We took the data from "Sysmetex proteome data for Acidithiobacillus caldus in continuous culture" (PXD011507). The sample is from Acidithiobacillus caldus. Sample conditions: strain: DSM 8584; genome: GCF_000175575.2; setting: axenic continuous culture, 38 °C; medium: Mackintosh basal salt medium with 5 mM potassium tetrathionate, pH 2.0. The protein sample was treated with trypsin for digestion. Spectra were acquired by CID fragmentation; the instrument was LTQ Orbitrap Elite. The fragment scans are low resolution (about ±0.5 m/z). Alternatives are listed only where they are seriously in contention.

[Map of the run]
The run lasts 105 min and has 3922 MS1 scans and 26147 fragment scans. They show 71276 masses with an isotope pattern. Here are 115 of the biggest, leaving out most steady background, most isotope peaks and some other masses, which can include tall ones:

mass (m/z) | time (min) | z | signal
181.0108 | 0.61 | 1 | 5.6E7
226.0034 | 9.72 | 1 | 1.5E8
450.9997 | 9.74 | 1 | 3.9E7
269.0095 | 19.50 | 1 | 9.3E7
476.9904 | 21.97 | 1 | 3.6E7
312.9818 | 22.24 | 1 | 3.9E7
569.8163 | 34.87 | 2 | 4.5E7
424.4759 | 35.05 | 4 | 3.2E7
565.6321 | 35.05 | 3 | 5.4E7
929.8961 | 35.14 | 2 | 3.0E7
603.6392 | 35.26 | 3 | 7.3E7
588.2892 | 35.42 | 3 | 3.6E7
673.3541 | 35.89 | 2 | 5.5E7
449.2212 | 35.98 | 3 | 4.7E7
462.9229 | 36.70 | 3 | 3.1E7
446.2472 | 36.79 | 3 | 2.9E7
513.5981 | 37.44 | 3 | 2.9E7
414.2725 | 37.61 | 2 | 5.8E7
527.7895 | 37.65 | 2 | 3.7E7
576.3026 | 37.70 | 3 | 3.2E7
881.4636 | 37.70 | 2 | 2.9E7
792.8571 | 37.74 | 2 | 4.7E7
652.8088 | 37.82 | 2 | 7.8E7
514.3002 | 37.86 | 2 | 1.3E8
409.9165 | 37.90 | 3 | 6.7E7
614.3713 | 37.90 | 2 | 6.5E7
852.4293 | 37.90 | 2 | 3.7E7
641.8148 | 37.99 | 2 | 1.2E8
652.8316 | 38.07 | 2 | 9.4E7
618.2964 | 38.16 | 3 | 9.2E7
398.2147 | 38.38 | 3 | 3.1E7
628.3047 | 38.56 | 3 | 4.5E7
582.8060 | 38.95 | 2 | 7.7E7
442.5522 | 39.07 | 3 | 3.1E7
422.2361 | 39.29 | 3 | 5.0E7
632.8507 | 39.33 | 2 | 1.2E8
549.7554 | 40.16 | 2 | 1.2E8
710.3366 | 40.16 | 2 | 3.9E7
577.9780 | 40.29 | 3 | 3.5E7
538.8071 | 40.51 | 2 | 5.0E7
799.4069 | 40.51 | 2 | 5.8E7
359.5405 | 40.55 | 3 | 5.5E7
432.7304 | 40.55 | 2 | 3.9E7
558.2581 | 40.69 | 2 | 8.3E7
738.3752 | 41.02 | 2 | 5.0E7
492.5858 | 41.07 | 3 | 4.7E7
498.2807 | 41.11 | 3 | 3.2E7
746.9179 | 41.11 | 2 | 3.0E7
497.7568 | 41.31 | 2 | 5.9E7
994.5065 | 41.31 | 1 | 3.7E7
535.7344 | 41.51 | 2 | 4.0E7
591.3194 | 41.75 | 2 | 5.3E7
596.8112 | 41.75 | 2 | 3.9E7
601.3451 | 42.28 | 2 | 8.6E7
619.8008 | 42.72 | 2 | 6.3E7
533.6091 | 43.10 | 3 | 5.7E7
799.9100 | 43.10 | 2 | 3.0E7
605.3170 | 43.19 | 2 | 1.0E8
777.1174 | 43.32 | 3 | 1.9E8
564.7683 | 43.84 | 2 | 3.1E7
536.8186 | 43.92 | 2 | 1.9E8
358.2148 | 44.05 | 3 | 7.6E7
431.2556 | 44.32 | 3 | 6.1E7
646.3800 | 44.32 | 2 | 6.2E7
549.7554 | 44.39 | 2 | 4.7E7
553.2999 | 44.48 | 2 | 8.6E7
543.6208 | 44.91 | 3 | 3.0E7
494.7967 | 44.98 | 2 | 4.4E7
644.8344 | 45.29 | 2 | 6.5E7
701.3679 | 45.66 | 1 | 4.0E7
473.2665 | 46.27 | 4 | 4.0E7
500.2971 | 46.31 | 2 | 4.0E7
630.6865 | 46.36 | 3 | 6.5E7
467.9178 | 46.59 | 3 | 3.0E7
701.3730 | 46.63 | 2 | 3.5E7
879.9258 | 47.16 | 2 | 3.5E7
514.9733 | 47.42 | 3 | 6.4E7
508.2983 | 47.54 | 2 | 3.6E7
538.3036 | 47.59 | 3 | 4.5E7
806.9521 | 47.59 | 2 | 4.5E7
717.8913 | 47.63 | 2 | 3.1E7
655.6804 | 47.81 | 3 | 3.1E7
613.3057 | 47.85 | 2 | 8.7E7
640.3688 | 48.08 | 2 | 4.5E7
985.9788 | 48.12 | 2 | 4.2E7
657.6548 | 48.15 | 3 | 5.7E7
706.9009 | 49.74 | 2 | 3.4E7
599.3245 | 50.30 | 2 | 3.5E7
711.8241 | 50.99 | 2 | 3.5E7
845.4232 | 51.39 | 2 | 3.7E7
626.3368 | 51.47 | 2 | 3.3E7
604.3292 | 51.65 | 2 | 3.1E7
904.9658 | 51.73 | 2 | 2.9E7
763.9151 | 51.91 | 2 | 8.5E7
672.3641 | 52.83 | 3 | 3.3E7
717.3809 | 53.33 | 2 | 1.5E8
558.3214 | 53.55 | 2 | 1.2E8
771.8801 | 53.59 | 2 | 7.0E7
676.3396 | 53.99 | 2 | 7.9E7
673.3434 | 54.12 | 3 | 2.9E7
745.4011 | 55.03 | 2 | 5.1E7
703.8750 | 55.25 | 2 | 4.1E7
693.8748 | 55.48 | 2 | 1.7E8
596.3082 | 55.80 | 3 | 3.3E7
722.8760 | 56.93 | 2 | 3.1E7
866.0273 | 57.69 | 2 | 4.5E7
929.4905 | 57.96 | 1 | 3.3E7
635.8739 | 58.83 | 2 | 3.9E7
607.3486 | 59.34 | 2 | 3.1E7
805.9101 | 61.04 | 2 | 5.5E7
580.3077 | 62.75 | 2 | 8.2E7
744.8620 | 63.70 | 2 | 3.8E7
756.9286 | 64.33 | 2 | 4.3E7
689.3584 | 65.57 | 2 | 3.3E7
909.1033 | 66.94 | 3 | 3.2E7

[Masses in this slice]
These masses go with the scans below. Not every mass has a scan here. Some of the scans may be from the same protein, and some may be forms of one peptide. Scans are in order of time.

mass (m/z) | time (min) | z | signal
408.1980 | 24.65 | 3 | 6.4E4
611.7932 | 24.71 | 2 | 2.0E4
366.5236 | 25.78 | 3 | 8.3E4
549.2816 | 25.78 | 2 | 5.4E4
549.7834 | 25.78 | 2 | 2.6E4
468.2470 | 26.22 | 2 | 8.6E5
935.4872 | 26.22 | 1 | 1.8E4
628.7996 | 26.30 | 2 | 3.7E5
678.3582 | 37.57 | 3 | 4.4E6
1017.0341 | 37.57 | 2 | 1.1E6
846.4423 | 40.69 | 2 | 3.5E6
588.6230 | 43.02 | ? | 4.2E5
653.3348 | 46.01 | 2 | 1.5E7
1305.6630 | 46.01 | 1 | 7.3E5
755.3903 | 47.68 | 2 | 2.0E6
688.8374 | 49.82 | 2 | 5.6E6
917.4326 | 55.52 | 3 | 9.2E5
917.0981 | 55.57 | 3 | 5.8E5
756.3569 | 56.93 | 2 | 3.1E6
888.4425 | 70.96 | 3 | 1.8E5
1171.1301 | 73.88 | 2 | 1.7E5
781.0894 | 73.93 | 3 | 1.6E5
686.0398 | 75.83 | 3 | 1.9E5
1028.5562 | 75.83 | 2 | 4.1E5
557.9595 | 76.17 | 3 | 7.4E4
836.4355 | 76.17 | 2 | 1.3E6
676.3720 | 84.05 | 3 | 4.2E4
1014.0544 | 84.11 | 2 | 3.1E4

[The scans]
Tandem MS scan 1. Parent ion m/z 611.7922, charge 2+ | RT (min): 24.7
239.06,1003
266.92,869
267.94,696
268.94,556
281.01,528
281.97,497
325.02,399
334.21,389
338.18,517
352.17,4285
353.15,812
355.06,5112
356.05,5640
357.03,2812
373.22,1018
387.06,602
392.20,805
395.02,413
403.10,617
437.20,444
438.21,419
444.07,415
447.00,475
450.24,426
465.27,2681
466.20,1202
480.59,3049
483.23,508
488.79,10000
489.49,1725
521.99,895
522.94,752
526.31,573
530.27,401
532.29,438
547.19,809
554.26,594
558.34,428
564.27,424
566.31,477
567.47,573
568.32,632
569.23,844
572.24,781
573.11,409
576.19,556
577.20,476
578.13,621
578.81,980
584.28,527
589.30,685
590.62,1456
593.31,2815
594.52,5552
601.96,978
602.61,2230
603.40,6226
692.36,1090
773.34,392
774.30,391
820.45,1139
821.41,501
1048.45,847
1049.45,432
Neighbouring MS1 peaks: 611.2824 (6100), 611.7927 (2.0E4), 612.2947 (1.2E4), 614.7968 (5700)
Fragment ions: {"b3": 403.10, "y3": 450.24, "y8 2+": 488.79, "y4-NH3": 547.19, "y4": 564.27, "p-H2O 2+": 602.61, "y6": 692.36, "b7": 773.34, "y7": 820.45, "y7 M+1": 821.41, "b9": 1048.45, "b9 M+1": 1049.45}
Ranking:
1) MDRQGANFQR, probability 65%
Source protein: Elongation factor G (fusA, A0A1E7YXP9), if the peptide is right

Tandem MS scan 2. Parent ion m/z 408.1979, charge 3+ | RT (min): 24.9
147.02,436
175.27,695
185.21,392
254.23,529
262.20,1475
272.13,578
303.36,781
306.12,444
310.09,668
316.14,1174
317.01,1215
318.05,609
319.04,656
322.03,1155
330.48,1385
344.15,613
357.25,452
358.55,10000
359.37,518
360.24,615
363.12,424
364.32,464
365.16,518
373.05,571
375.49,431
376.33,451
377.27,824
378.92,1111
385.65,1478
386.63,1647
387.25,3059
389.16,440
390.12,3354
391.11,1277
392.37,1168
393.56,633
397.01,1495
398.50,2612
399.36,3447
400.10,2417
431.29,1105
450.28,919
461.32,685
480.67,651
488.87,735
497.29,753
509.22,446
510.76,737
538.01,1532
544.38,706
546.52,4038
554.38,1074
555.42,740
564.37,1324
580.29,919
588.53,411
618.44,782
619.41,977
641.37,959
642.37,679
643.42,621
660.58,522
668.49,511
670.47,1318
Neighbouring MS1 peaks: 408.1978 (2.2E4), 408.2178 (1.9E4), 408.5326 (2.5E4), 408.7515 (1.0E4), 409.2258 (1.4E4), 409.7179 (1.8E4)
Fragment ions: {"b6 2+": 330.48, "b7 2+": 387.25, "y3": 450.28, "y8 2+": 488.87, "y9 2+": 546.52, "y4": 564.37}
Ranking:
1) MDRQGANFQR, probability 85%
Source protein: Elongation factor G (fusA, A0A1E7YXP9)

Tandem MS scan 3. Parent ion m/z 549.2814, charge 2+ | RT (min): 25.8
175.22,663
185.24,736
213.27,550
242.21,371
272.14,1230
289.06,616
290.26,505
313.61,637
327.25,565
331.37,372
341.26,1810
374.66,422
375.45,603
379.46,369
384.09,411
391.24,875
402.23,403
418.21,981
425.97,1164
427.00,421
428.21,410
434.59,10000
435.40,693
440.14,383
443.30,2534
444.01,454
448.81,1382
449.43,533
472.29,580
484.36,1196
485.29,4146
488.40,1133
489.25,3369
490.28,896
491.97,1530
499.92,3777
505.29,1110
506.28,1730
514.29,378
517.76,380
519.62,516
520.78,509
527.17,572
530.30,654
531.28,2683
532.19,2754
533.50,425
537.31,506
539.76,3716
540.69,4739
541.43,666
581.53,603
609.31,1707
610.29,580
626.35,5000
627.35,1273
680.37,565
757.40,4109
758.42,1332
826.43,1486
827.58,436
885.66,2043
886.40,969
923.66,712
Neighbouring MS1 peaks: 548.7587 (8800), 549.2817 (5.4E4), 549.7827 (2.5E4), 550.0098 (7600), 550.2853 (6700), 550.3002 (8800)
Fragment ions: {"y1": 175.22, "a2": 185.24, "b2": 213.27, "b3": 341.26, "y3": 418.21, "y7 2+": 443.30, "y4": 489.25, "y4 M+1": 490.28, "y8 2+": 499.92, "p-H2O 2+": 540.69, "b5 or y5-NH3": 609.31, "y5": 626.35, "y5 M+1": 627.35, "b6": 680.37, "y6": 757.40, "y6 M+1": 758.42}
Ranking:
1) VLQMHANER, probability 99%
Source protein: Elongation factor G (fusA, A0A1E7YXP9)

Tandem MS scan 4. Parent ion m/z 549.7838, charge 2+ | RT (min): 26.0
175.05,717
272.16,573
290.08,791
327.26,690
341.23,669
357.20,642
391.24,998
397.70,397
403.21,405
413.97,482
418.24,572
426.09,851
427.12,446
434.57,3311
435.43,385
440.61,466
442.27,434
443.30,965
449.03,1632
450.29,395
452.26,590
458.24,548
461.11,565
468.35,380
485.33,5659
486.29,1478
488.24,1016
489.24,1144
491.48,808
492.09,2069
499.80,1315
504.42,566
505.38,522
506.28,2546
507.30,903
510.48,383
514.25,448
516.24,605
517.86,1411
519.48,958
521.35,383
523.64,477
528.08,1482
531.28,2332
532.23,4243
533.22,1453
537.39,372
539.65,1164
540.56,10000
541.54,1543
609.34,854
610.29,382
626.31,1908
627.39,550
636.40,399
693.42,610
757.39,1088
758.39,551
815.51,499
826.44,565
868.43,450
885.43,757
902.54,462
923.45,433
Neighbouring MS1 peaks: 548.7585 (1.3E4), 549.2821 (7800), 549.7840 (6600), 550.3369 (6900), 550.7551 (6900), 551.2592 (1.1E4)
Fragment ions: {"y1": 175.05, "b3": 341.23, "y3": 418.24, "y7 2+": 443.30, "y4": 489.24, "y8 2+": 499.80, "p-H2O 2+": 540.56, "b5": 609.34, "b5 M+1": 610.29, "y5": 626.31, "y5 M+1": 627.39, "y6": 757.39, "y6 M+1": 758.39, "y7-NH3": 868.43, "y7": 885.43, "b8": 923.45}
Ranking:
1) VLQMHANER at M+1, probability 99%
Source protein: Elongation factor G (fusA, A0A1E7YXP9)

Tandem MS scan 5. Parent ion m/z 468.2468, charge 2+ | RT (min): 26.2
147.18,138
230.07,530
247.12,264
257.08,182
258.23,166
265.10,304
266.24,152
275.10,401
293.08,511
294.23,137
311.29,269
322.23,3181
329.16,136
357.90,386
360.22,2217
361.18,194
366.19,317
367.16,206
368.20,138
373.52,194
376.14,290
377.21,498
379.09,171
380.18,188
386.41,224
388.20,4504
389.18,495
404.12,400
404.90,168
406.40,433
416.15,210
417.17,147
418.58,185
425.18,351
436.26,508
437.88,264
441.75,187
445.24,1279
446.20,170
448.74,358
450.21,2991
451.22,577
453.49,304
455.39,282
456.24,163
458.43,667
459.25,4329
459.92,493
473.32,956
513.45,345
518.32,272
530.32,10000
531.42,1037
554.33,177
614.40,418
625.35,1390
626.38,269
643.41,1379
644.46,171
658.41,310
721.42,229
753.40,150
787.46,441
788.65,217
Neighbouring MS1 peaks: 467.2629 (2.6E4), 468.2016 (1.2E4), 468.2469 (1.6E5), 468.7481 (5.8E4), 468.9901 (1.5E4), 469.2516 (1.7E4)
Fragment ions: {"y1": 147.18, "a2": 265.10, "b2": 293.08, "y6 2+": 322.23, "y3": 376.14, "b3-H2O": 388.20, "b3-H2O M+1": 389.18, "b4-H2O": 445.24, "b4-H2O M+1": 446.20, "p-H2O 2+": 459.25, "y4": 473.32, "y5": 530.32, "y5 M+1": 531.42, "y6-H2O": 625.35, "y6": 643.41, "y6 M+1": 644.46}
Ranking:
1) EYIGPTQK, probability 99%
Source protein: Elongation factor G (fusA, A0A1E7YXP9)

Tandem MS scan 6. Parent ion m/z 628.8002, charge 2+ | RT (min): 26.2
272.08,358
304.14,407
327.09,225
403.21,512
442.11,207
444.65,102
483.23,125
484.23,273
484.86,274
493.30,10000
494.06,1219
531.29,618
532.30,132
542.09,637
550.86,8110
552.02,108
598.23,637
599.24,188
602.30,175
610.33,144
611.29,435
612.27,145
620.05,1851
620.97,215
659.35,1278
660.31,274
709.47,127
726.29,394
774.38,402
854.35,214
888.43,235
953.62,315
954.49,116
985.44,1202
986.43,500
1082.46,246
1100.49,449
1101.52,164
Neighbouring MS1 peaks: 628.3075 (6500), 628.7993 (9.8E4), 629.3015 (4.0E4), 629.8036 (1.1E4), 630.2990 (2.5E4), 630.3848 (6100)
Fragment ions: {"b3": 272.08, "y2": 304.14, "y3": 403.21, "b5": 483.23, "y9-H2O 2+": 484.23, "y9 2+": 493.30, "y4": 531.29, "y4 M+1": 532.30, "y10 2+": 550.86, "b6": 598.23, "b6 M+1": 599.24, "y5": 602.30, "p-H2O 2+": 620.05, "y6": 659.35, "y6 M+1": 660.31, "b8": 726.29, "y7": 774.38, "b9": 854.35, "y8": 888.43, "b10": 953.62, "b10 M+1": 954.49, "y9": 985.44, "y9 M+1": 986.43, "y10": 1100.49, "y10 M+1": 1101.52}
Ranking:
1) GVDPNDGAQVER, probability 99%
Source protein: Elongation factor G (fusA, A0A1E7YXP9)

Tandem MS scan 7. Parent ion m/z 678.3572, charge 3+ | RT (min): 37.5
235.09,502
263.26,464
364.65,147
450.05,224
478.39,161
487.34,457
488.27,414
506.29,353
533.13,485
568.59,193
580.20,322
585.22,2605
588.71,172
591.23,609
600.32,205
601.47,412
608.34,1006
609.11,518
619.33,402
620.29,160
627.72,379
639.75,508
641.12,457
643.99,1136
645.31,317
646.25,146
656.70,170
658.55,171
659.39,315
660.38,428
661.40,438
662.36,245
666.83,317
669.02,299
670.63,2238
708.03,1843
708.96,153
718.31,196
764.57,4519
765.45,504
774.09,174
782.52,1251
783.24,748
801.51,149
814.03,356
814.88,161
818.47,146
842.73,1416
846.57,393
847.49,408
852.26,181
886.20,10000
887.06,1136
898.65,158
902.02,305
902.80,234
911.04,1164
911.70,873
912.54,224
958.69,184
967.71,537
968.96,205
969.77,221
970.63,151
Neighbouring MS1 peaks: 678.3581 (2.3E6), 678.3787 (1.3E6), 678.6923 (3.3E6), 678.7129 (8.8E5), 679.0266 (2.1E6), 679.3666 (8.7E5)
Fragment ions: {"a2": 235.09, "b2": 263.26, "b5": 506.29, "y18-H2O 3+": 585.22, "y12 2+": 608.34, "b6": 619.33, "b6 M+1": 620.29, "y13 2+": 643.99, "y6": 670.63, "y14 2+": 708.03, "y15 2+": 764.57, "y16 2+": 814.03, "y17 2+": 842.73, "y18 2+": 886.20, "y19 2+": 967.71}
Ranking:
1) VYSGVLQAGSTVSNPGRGQR, probability 99%
Source protein: Elongation factor G (fusA, A0A1E7YXP9)

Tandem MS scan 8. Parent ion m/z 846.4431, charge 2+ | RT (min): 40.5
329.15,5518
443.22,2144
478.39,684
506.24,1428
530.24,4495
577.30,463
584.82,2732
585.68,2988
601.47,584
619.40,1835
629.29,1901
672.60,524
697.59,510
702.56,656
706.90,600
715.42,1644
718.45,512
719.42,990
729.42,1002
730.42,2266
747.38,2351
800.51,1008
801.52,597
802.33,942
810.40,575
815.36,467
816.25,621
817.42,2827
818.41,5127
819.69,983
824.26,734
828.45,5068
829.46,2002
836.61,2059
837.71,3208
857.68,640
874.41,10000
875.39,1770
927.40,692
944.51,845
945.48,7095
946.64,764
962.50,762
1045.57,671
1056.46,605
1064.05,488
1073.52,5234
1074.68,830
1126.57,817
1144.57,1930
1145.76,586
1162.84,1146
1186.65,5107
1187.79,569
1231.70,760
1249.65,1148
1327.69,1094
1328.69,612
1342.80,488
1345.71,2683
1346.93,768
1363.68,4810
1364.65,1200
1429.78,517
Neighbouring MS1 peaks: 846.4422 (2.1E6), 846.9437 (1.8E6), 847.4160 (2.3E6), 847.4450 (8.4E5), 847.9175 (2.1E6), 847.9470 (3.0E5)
Relative to scan 7, the neutral mass is about 341.18 Da lighter. Shared peaks include scan 7's b5 and b6. Shifted by that mass, divided by the ion's charge: scan 7's y6 to 329.15 (y3 here), y18 2+ to 715.42 (y15 2+ here).
Fragment ions: {"y3": 329.15, "y4": 443.22, "a5": 478.39, "b5": 506.24, "y5": 530.24, "y12-H2O 2+": 584.82, "b6-H2O": 601.47, "b6": 619.40, "y6": 629.29, "y15 2+": 715.42, "a7": 719.42, "b7-H2O": 729.42, "y7 or b7-NH3": 730.42, "b7": 747.38, "b8-H2O": 800.51, "y8": 817.42, "b8": 818.41, "p-H2O 2+": 837.71, "y9": 874.41, "y10-H2O": 927.40, "b10-H2O": 944.51, "y10": 945.48, "y10 M+1": 946.64, "b10": 962.50, "b11-H2O": 1045.57, "y11-NH3": 1056.46, "y11": 1073.52, "y11 M+1": 1074.68, "b12-H2O": 1144.57, "b12-H2O M+1": 1145.76, "y12": 1186.65, "y12 M+1": 1187.79, "b13-H2O": 1231.70, "b13": 1249.65, "y14": 1342.80, "b14-H2O": 1345.71, "b14": 1363.68, "b14 M+1": 1364.65, "y15": 1429.78}
Ranking:
1) VYSGVLQAGSTVSNPGR, probability 99%
Source protein: Elongation factor G (fusA, A0A1E7YXP9)

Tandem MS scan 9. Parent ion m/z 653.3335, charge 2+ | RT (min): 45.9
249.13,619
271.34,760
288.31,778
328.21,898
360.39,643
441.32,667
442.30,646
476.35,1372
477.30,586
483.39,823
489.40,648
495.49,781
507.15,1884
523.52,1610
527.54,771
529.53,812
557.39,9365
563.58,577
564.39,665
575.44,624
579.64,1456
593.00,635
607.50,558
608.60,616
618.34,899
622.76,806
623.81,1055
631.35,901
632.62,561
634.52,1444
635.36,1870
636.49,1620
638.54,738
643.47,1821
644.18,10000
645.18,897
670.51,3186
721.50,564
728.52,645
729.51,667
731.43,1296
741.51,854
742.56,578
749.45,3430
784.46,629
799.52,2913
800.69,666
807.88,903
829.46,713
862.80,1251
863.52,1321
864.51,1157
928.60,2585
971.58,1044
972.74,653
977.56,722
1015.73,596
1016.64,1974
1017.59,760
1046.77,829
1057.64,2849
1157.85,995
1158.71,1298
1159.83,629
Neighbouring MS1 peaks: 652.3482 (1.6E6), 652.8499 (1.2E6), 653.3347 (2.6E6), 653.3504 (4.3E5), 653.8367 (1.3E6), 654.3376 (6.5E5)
Fragment ions: {"b2": 249.13, "b3-H2O": 360.39, "b4-H2O": 489.40, "y9 2+": 529.53, "y5": 557.39, "b5-H2O": 618.34, "p-H2O 2+": 644.18, "y6": 670.51, "a6": 721.50, "b6-H2O": 731.43, "b6": 749.45, "y7": 799.52, "y7 M+1": 800.69, "b7-NH3": 829.46, "y8": 928.60, "y9": 1057.64, "y10": 1158.71, "y10 M+1": 1159.83}
Ranking:
1) FTEEEIPAELK, probability 99%
Source protein: Elongation factor G (fusA, A0A1E7YXP9)

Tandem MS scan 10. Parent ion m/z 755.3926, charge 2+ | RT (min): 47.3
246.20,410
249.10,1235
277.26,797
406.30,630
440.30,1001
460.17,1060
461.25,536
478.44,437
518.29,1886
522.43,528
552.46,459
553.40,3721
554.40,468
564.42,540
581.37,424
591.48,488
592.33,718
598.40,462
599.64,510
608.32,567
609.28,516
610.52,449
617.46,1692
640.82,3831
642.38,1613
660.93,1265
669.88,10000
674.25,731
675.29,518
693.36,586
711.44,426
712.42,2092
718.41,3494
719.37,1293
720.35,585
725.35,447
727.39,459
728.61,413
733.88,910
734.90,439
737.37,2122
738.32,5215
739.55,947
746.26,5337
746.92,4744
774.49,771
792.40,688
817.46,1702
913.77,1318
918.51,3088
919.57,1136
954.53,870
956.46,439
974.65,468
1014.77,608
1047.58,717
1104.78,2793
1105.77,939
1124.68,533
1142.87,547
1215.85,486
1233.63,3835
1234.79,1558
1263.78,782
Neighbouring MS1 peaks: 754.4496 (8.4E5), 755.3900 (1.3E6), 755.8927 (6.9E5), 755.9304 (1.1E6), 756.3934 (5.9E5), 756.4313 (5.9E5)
Fragment ions: {"a2": 249.10, "b2": 277.26, "b3": 406.30, "y8 2+": 460.17, "y4": 518.29, "a5": 564.42, "b5": 592.33, "y5 or y11 2+": 617.46, "b6": 693.36, "y6": 718.41, "y6 M+1": 719.37, "p-H2O 2+": 746.26, "b7-H2O": 774.49, "b7": 792.40, "y7": 817.46, "y8": 918.51, "y8 M+1": 919.57, "y9": 1047.58, "y10": 1104.78, "y10 M+1": 1105.77, "y11": 1233.63, "y11 M+1": 1234.79}
Ranking:
1) YLEGETVTVEELK, probability 99%
Source protein: Elongation factor G (fusA, A0A1E7YXP9)

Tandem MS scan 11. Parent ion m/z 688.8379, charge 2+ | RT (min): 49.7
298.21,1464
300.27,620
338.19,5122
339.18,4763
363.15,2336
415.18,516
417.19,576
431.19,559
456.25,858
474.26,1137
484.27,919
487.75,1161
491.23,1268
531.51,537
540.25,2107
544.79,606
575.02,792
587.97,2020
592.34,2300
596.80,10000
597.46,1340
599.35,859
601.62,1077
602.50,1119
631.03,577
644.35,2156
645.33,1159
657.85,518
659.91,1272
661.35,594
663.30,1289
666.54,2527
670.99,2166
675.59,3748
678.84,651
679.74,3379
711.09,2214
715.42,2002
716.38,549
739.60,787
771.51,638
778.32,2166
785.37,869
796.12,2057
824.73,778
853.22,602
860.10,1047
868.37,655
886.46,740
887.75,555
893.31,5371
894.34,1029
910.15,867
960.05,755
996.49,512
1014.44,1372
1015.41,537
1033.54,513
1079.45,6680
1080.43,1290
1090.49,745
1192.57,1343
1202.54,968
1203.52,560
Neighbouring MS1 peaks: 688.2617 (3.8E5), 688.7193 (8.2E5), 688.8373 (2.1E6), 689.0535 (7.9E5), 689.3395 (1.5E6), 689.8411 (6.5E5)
Fragment ions: {"b3": 298.21, "y3": 363.15, "a4": 456.25, "y4-NH3": 474.26, "b4": 484.27, "y4": 491.23, "y9 2+": 540.25, "y5": 592.34, "y10 2+": 596.80, "b5": 599.35, "y6": 663.30, "p-H2O 2+": 679.74, "y7": 778.32, "b7": 785.37, "b8-H2O": 868.37, "b8": 886.46, "y8": 893.31, "y8 M+1": 894.34, "b9-H2O": 996.49, "b9": 1014.44, "b9 M+1": 1015.41, "y9": 1079.45, "y9 M+1": 1080.43, "y10": 1192.57, "b11": 1202.54, "b11 M+1": 1203.52}
Ranking:
1) AIIWDDATQGMR, probability 99%
Source protein: Elongation factor G (fusA, A0A1E7YXP9)

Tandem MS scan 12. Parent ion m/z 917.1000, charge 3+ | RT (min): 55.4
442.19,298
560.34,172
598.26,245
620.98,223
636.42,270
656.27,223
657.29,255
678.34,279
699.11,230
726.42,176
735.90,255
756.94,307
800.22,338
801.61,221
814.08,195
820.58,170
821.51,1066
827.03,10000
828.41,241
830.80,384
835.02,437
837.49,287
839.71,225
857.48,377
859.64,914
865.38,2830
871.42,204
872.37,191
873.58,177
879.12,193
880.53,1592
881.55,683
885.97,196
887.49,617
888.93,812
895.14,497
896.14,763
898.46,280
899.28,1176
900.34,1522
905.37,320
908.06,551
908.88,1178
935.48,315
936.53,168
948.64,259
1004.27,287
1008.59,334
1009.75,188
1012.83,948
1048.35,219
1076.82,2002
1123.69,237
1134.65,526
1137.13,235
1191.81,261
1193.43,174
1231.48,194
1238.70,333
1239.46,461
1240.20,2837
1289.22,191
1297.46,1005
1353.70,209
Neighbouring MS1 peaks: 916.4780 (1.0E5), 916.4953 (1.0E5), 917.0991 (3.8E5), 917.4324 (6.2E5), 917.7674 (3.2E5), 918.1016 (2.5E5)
Fragment ions: {"b6": 598.26, "y6": 636.42, "y23 3+": 827.03, "y24 3+": 865.38, "b17 2+": 871.42, "y8": 880.53, "y8 M+1": 881.55, "y16 2+": 899.28, "y17 2+": 948.64, "y9": 1008.59, "y9 M+1": 1009.75, "y18 2+": 1012.83, "y20 2+": 1076.82, "y10": 1123.69, "y24 2+": 1297.46, "y12": 1353.70}
Ranking:
1) GVDPNDGAQVERSADDDQPFSALAFK, probability 99%
Source protein: Elongation factor G (fusA, A0A1E7YXP9)

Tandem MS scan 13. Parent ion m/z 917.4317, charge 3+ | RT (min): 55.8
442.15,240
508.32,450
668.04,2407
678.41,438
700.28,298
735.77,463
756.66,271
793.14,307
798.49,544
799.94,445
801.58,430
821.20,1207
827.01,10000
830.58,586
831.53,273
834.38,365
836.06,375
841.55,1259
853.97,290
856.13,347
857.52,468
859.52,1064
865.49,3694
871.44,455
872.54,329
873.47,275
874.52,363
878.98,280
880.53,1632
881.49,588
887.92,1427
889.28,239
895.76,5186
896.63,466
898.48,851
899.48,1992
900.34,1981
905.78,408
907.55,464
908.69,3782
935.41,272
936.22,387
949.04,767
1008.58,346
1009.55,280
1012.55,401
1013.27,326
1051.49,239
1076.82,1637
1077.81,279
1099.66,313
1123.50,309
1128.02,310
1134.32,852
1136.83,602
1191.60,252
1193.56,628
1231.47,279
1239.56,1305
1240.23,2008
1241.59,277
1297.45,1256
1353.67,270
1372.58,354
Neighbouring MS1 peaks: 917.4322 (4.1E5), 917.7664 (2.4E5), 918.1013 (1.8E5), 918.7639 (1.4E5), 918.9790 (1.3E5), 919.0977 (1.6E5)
Fragment ions: {"y23 3+": 827.01, "y15 2+": 834.38, "y24 3+": 865.49, "b17 2+": 871.44, "y8": 880.53, "y8 M+1": 881.49, "y25 3+": 898.48, "y9": 1008.58, "y9 M+1": 1009.55, "y18 2+": 1012.55, "y20 2+": 1076.82, "y10": 1123.50, "y21 2+": 1134.32, "y23 2+": 1239.56, "y24 2+": 1297.45, "y12": 1353.67}
Ranking:
1) GVDPNDGAQVERSADDDQPFSALAFK at M+1, probability 50%
2) GVDPNDGAQVERSADDDQ[Deamidated]PFSALAFK, probability 25%
Source protein: Elongation factor G (fusA, A0A1E7YXP9), if the peptide is right

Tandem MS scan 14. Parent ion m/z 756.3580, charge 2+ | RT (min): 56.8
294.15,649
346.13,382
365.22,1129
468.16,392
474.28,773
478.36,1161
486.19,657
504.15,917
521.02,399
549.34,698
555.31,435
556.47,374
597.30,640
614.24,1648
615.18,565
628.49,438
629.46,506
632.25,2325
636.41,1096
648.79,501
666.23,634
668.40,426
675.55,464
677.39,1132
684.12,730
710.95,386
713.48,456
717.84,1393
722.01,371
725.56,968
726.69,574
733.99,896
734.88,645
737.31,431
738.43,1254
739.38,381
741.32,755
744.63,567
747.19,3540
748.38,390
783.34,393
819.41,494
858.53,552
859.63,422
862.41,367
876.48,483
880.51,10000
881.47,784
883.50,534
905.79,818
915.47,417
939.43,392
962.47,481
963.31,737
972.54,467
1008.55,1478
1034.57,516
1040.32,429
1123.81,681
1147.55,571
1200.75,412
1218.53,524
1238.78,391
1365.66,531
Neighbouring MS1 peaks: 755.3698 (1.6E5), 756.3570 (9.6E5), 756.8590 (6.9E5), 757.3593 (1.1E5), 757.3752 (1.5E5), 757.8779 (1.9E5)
Against scan 12, this peptide measures about 1237.58 Da lighter. The peaks in common include that scan's y6, y8 and y9.
Fragment ions: {"y2": 294.15, "y3": 365.22, "y4": 478.36, "b5-H2O": 486.19, "b5": 504.15, "y5": 549.34, "b6-H2O": 614.24, "b6": 632.25, "y6": 636.41, "y12 2+": 677.39, "p-H2O 2+": 747.19, "y7": 783.34, "y8-H2O": 862.41, "b8": 876.48, "y8": 880.51, "y8 M+1": 881.47, "b9": 963.31, "y9": 1008.55, "b11": 1147.55, "b12": 1218.53, "b13": 1365.66}
Ranking:
1) SADDDQPFSALAFK, probability 99%
Source protein: Elongation factor G (fusA, A0A1E7YXP9)

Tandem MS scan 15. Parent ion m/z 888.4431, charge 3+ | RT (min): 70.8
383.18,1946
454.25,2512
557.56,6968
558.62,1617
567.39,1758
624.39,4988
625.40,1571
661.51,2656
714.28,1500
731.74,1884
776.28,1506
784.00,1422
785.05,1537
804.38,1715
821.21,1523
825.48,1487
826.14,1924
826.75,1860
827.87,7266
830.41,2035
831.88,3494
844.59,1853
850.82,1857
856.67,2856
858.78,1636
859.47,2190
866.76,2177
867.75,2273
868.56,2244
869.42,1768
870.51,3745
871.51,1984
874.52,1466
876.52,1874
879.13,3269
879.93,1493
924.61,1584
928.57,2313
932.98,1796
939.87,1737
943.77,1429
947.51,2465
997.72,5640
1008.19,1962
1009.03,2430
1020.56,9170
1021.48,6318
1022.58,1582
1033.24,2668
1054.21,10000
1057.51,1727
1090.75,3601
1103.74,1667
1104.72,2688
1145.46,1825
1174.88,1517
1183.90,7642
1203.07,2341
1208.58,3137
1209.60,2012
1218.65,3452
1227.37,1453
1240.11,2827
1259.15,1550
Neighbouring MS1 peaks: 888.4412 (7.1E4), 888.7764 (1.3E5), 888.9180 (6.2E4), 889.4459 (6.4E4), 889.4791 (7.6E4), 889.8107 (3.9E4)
Relative to scan 9, this peptide measures about 1357.66 Da heavier. Shared peaks include scan 9's y5, y8 and y9.
Fragment ions: {"y5": 557.56, "y5 M+1": 558.62, "b6": 714.28, "y12 2+": 731.74, "b14 2+": 804.38, "y14 2+": 825.48, "y8": 928.57, "b16 2+": 932.98, "y16 2+": 939.87, "b17 2+": 997.72, "y18 2+": 1033.24, "b18 2+": 1054.21, "y9": 1057.51, "y19 2+": 1090.75, "y20 2+": 1183.90, "y21 2+": 1240.11, "b22 2+": 1259.15}
Ranking:
1) AIIWDDATQGMRFTEEEIPAELK, probability 99%
Source protein: Elongation factor G (fusA, A0A1E7YXP9)

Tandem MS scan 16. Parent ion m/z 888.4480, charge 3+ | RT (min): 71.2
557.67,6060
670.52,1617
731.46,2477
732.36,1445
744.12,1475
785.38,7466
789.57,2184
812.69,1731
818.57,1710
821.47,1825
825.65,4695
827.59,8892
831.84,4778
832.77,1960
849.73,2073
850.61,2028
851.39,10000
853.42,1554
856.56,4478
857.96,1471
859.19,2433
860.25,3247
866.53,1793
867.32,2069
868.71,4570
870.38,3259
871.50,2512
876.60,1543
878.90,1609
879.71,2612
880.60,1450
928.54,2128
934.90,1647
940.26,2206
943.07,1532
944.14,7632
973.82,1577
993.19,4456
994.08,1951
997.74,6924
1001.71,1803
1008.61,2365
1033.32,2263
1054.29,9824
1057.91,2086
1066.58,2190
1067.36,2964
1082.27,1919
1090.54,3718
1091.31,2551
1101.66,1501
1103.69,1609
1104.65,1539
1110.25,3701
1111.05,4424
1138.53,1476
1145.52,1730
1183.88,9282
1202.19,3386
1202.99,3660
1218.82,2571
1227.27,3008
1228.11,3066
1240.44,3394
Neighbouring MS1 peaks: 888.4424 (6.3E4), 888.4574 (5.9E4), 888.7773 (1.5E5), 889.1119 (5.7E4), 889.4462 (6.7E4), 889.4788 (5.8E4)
Same precursor as scan 15 and at about the same time. Recurring here: that scan's y8, y12 2+, y14 2+, y16 2+, y18 2+, y19 2+, y20 2+ and y21 2+.
Fragment ions: {"y5": 557.67, "y6": 670.52, "y12 2+": 731.46, "b7": 785.38, "y14 2+": 825.65, "b15 2+": 868.71, "y8": 928.54, "y16 2+": 940.26, "b17 2+": 997.74, "y18 2+": 1033.32, "b18 2+": 1054.29, "y19 2+": 1090.54, "b20 2+": 1138.53, "y20 2+": 1183.88, "b21 2+": 1202.99, "y21 2+": 1240.44}
Ranking:
1) AIIWDDATQGMRFTEEEIPAELK, probability 90%
Source protein: Elongation factor G (fusA, A0A1E7YXP9)

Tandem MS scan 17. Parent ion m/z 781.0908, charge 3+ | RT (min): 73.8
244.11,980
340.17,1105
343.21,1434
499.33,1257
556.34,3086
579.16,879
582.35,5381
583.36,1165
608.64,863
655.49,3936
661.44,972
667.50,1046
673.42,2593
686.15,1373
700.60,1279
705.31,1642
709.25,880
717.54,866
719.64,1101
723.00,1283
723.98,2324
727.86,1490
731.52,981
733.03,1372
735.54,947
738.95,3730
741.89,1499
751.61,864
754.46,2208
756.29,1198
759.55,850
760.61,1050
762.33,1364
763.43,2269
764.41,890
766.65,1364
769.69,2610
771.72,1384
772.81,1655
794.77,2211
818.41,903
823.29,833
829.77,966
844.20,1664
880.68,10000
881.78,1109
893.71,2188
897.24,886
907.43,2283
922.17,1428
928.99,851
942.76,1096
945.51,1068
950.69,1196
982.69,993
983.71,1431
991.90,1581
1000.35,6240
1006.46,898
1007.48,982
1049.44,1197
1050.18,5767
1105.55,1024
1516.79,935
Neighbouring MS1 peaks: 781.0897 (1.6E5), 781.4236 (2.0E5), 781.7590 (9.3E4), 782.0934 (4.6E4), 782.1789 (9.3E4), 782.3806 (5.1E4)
Fragment ions: {"y2": 244.11, "b3": 340.17, "y3": 343.21, "y5": 499.33, "y6": 556.34, "b5": 582.35, "b5 M+1": 583.36, "y12 2+": 608.64, "y7": 655.49, "b6-H2O": 661.44, "y14 2+": 731.52, "y8": 754.46, "b16 2+": 844.20, "y18 2+": 880.68, "b17 2+": 893.71, "b18 2+": 922.17, "b19 2+": 950.69, "b20 2+": 1000.35, "y21 2+": 1050.18, "b14": 1516.79}
Ranking:
1) LEPLEPGSGFVFENAVVGGVVPK, probability 99%
Source protein: Elongation factor G (fusA, A0A1E7YXP9)

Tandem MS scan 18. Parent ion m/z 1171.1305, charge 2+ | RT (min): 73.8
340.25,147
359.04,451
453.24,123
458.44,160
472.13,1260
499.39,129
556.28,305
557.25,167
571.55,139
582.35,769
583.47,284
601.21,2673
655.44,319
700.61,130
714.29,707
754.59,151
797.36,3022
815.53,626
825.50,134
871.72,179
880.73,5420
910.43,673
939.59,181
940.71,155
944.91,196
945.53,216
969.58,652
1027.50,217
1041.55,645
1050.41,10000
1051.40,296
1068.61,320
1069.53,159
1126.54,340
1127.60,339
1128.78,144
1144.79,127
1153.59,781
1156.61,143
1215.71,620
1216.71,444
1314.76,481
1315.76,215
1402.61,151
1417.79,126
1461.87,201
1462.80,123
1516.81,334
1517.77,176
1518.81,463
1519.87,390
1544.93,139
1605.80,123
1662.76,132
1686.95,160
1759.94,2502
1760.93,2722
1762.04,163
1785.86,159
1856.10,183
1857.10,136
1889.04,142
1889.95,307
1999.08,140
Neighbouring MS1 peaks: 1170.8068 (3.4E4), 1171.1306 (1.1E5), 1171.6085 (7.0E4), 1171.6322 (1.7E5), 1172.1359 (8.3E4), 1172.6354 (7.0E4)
Same neutral mass as scan 17, in a different charge state and at about the same time. Shared peaks include that scan's b3, b5, b14, y5, y6, y7, y18 2+ and y21 2+.
Fragment ions: {"b3": 340.25, "y5": 499.39, "y6": 556.28, "b5": 582.35, "b5 M+1": 583.47, "y7": 655.44, "y9": 825.50, "y18 2+": 880.73, "y10": 939.59, "b10": 1027.50, "y21 2+": 1050.41, "y11": 1068.61, "y11 M+1": 1069.53, "b11": 1126.54, "y12": 1215.71, "y12 M+1": 1216.71, "y13": 1314.76, "y13 M+1": 1315.76, "y14": 1461.87, "y14 M+1": 1462.80, "b14": 1516.81, "b14 M+1": 1517.77, "y15": 1518.81, "y15 M+1": 1519.87, "y18": 1759.94, "y18 M+1": 1760.93, "b20": 1999.08}
Ranking:
1) LEPLEPGSGFVFENAVVGGVVPK, probability 99%
Source protein: Elongation factor G (fusA, A0A1E7YXP9)

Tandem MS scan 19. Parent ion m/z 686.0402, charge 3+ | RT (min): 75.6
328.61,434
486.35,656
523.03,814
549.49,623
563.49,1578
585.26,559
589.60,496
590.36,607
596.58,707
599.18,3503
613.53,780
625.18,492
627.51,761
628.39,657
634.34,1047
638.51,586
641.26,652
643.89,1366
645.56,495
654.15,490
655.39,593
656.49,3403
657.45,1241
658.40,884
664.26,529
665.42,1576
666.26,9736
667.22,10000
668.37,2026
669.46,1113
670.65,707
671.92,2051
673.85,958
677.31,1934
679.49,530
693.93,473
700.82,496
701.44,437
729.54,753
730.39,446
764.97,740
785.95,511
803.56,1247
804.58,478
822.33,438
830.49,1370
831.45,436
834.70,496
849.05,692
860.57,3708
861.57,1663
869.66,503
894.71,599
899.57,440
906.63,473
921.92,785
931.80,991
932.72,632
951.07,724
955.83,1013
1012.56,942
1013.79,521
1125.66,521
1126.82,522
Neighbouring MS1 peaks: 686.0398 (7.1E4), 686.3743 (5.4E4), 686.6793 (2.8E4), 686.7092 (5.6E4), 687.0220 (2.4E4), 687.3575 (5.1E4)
Fragment ions: {"b5": 486.35, "y10 2+": 523.03, "b11 2+": 563.49, "b12 2+": 599.18, "b13 2+": 627.51, "y6-H2O": 638.51, "y6": 656.49, "y6 M+1": 657.45, "y14 2+": 729.54, "y15 2+": 785.95, "y7": 803.56, "y7 M+1": 804.58, "y8": 860.57, "y8 M+1": 861.57, "b9": 899.57, "b19 2+": 955.83, "b10": 1012.56, "b11": 1125.66}
Ranking:
1) GVEEALENGIIAGFPVVDVK, probability 90%
Source protein: Elongation factor G (fusA, A0A1E7YXP9)

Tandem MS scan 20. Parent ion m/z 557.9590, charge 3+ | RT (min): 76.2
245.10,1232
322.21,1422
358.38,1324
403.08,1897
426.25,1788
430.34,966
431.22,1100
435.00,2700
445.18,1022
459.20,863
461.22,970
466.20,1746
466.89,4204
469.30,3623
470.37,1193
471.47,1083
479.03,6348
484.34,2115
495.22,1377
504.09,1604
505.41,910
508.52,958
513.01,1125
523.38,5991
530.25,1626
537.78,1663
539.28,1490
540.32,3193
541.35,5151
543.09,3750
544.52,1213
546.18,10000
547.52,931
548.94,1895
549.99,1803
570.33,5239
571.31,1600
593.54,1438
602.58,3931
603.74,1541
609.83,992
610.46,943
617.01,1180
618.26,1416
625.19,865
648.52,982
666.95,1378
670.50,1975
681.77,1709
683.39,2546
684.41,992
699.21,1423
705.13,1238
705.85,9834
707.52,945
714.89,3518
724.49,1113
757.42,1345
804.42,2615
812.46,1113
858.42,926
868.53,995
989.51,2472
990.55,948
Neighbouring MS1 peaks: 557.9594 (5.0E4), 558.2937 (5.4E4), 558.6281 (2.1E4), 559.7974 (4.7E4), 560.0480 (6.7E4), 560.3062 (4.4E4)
Fragment ions: {"b2": 245.10, "y2": 322.21, "b8 2+": 431.22, "y7 2+": 435.00, "b4": 461.22, "y3": 469.30, "y3 M+1": 470.37, "y8 2+": 484.34, "b9 2+": 495.22, "a5": 530.25, "b5-H2O": 540.32, "b10-H2O 2+": 543.09, "y4": 570.33, "y4 M+1": 571.31, "b11 2+": 602.58, "y5": 683.39, "y5 M+1": 684.41, "b7": 804.42, "y7": 868.53, "b9": 989.51, "b9 M+1": 990.55}
Ranking:
1) IMTDPFVGQLTFFR, probability 99%
Source protein: Elongation factor G (fusA, A0A1E7YXP9)

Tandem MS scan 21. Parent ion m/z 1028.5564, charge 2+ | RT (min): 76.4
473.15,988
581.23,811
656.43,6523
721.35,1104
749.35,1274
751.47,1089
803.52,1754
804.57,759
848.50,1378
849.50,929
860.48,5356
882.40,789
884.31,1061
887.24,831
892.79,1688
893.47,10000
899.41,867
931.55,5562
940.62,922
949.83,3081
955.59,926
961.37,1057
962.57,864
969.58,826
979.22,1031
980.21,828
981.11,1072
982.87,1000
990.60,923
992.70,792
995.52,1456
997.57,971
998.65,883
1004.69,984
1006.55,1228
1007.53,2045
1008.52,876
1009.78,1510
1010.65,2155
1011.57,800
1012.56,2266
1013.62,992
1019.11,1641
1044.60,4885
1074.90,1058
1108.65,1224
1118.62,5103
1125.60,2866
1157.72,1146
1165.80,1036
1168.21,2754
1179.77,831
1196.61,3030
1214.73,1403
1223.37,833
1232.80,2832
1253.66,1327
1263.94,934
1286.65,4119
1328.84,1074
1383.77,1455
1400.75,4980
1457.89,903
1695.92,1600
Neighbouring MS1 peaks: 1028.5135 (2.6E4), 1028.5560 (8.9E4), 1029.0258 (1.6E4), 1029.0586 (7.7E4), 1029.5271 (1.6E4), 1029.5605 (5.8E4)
The same neutral mass as scan 19, in a different charge state. Recurring here: that scan's b9, b10, b11, y6, y7 and y8.
Fragment ions: {"b6-H2O": 581.23, "y6": 656.43, "y7": 803.52, "y7 M+1": 804.57, "y8": 860.48, "b9-NH3": 882.40, "b9": 899.41, "y9": 931.55, "b10-NH3": 995.52, "b10": 1012.56, "b10 M+1": 1013.62, "y10": 1044.60, "b11-NH3": 1108.65, "b11": 1125.60, "y11": 1157.72, "b12": 1196.61, "y12": 1214.73, "b13": 1253.66, "y13": 1328.84, "b14-NH3": 1383.77, "b14": 1400.75, "y14": 1457.89, "b17": 1695.92}
Ranking:
1) GVEEALENGIIAGFPVVDVK, probability 99%
Source protein: Elongation factor G (fusA, A0A1E7YXP9)

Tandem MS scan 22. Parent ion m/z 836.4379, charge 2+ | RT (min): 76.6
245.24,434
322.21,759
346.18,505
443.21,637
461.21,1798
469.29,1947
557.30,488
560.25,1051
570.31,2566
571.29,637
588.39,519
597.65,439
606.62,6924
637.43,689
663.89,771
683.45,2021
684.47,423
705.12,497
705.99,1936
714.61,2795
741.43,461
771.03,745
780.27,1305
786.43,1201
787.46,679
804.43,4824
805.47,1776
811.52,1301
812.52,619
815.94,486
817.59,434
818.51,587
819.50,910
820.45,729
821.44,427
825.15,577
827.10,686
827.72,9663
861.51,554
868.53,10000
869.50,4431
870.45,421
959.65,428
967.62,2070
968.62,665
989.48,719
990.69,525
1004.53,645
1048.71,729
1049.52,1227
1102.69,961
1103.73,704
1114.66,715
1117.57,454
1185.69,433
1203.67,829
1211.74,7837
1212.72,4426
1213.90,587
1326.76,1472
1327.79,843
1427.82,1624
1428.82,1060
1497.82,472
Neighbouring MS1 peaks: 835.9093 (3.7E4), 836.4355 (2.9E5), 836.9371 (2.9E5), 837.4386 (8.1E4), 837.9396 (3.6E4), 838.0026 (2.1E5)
Same neutral mass as scan 20, at another charge and at about the same time. The peaks in common include scan 20's b4, b7, b9, y2, y3, y4, y5 and y7.
Fragment ions: {"b2": 245.24, "y2": 322.21, "b3": 346.18, "b4-H2O": 443.21, "b4": 461.21, "y3": 469.29, "y4": 570.31, "y4 M+1": 571.29, "y10 2+": 606.62, "y11 2+": 663.89, "y5": 683.45, "y5 M+1": 684.47, "y12 2+": 714.61, "y13 2+": 780.27, "b7-H2O": 786.43, "b7": 804.43, "b7 M+1": 805.47, "y6": 811.52, "y6 M+1": 812.52, "p-H2O 2+": 827.72, "b8": 861.51, "y7": 868.53, "y7 M+1": 869.50, "y8": 967.62, "y8 M+1": 968.62, "b9": 989.48, "b10": 1102.69, "b10 M+1": 1103.73, "y9": 1114.66, "b11-H2O": 1185.69, "b11": 1203.67, "y10": 1211.74, "y10 M+1": 1212.72, "y11": 1326.76, "y11 M+1": 1327.79, "y12": 1427.82, "y12 M+1": 1428.82, "b13": 1497.82}
Ranking:
1) IMTDPFVGQLTFFR, probability 99%
Source protein: Elongation factor G (fusA, A0A1E7YXP9)

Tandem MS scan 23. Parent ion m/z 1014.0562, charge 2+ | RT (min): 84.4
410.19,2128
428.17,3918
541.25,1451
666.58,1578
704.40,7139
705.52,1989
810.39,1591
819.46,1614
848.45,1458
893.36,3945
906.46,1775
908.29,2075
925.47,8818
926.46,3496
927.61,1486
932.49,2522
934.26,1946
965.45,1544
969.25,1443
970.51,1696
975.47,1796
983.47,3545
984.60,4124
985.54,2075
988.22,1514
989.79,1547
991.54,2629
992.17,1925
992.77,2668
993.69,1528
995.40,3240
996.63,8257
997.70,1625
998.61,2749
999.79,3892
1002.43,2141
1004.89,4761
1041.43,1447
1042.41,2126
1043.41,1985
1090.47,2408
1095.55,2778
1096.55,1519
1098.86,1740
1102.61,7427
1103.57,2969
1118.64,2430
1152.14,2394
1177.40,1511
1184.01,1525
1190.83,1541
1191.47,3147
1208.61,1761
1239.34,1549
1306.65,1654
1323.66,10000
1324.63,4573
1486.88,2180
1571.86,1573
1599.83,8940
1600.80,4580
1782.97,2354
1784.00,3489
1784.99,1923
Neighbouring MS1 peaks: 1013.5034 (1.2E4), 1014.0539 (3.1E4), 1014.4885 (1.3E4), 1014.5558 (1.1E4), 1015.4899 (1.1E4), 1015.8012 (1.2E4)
Fragment ions: {"b4-NH3 or y4-H2O": 410.19, "y4": 428.17, "y5": 541.25, "y6": 704.40, "y6 M+1": 705.52, "b8": 810.39, "y7": 819.46, "b9": 925.47, "b9 M+1": 926.46, "y8": 932.49, "b10": 996.63, "b10 M+1": 997.70, "p-H2O 2+": 1004.89, "b11": 1095.55, "b11 M+1": 1096.55, "y10": 1102.61, "y10 M+1": 1103.57, "b12": 1208.61, "b13-NH3": 1306.65, "b13": 1323.66, "b13 M+1": 1324.63, "b14": 1486.88, "a15": 1571.86, "b15": 1599.83, "y15": 1600.80, "b17": 1784.00, "b17 M+1": 1784.99}
Ranking:
1) NRGVQAALDAVLDYLPSPK, probability 99%
Source protein: Elongation factor G (fusA, A0A1E7YXP9)

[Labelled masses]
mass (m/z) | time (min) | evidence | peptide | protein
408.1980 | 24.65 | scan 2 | MDRQGANFQR | fusA
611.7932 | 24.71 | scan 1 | MDRQGANFQR (uncertain) | fusA, if the peptide is right
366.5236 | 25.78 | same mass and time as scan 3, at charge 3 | VLQMHANER | fusA
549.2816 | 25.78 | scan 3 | VLQMHANER | fusA
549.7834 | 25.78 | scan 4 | VLQMHANER at M+1 | fusA
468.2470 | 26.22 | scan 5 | EYIGPTQK | fusA
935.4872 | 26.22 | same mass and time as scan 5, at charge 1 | EYIGPTQK | fusA
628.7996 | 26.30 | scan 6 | GVDPNDGAQVER | fusA
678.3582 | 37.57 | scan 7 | VYSGVLQAGSTVSNPGRGQR | fusA
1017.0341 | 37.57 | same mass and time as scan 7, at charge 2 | VYSGVLQAGSTVSNPGRGQR | fusA
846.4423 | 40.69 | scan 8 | VYSGVLQAGSTVSNPGR | fusA
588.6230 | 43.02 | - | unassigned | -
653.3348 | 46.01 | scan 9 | FTEEEIPAELK | fusA
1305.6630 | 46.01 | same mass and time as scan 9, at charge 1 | FTEEEIPAELK | fusA
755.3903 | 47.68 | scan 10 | YLEGETVTVEELK | fusA
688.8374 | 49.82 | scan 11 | AIIWDDATQGMR | fusA
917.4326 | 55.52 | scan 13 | GVDPNDGAQVERSADDDQPFSALAFK at M+1 (uncertain) | fusA, if the peptide is right
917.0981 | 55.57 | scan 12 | GVDPNDGAQVERSADDDQPFSALAFK | fusA
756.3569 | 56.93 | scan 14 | SADDDQPFSALAFK | fusA
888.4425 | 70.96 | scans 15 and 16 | AIIWDDATQGMRFTEEEIPAELK | fusA
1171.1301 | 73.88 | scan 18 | LEPLEPGSGFVFENAVVGGVVPK | fusA
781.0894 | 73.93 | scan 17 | LEPLEPGSGFVFENAVVGGVVPK | fusA
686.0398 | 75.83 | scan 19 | GVEEALENGIIAGFPVVDVK | fusA
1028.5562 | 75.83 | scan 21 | GVEEALENGIIAGFPVVDVK | fusA
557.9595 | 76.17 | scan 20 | IMTDPFVGQLTFFR | fusA
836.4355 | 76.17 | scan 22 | IMTDPFVGQLTFFR | fusA
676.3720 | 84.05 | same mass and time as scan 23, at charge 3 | NRGVQAALDAVLDYLPSPK | fusA
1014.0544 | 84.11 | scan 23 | NRGVQAALDAVLDYLPSPK | fusA

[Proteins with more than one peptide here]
- Scans 2, 3, 4, 5, 6, 7, 8, 9, 10, 11, 12, 14, 15, 16, 17, 18, 19, 20, 21, 22 and 23: 16 peptides of Elongation factor G (fusA, A0A1E7YXP9). These scans cover residues 144-153, 190-212, 237-249, 272-290, 297-356, 362-370 and 520-570 of its 699 residues. Scans 1 and 13 may belong here too.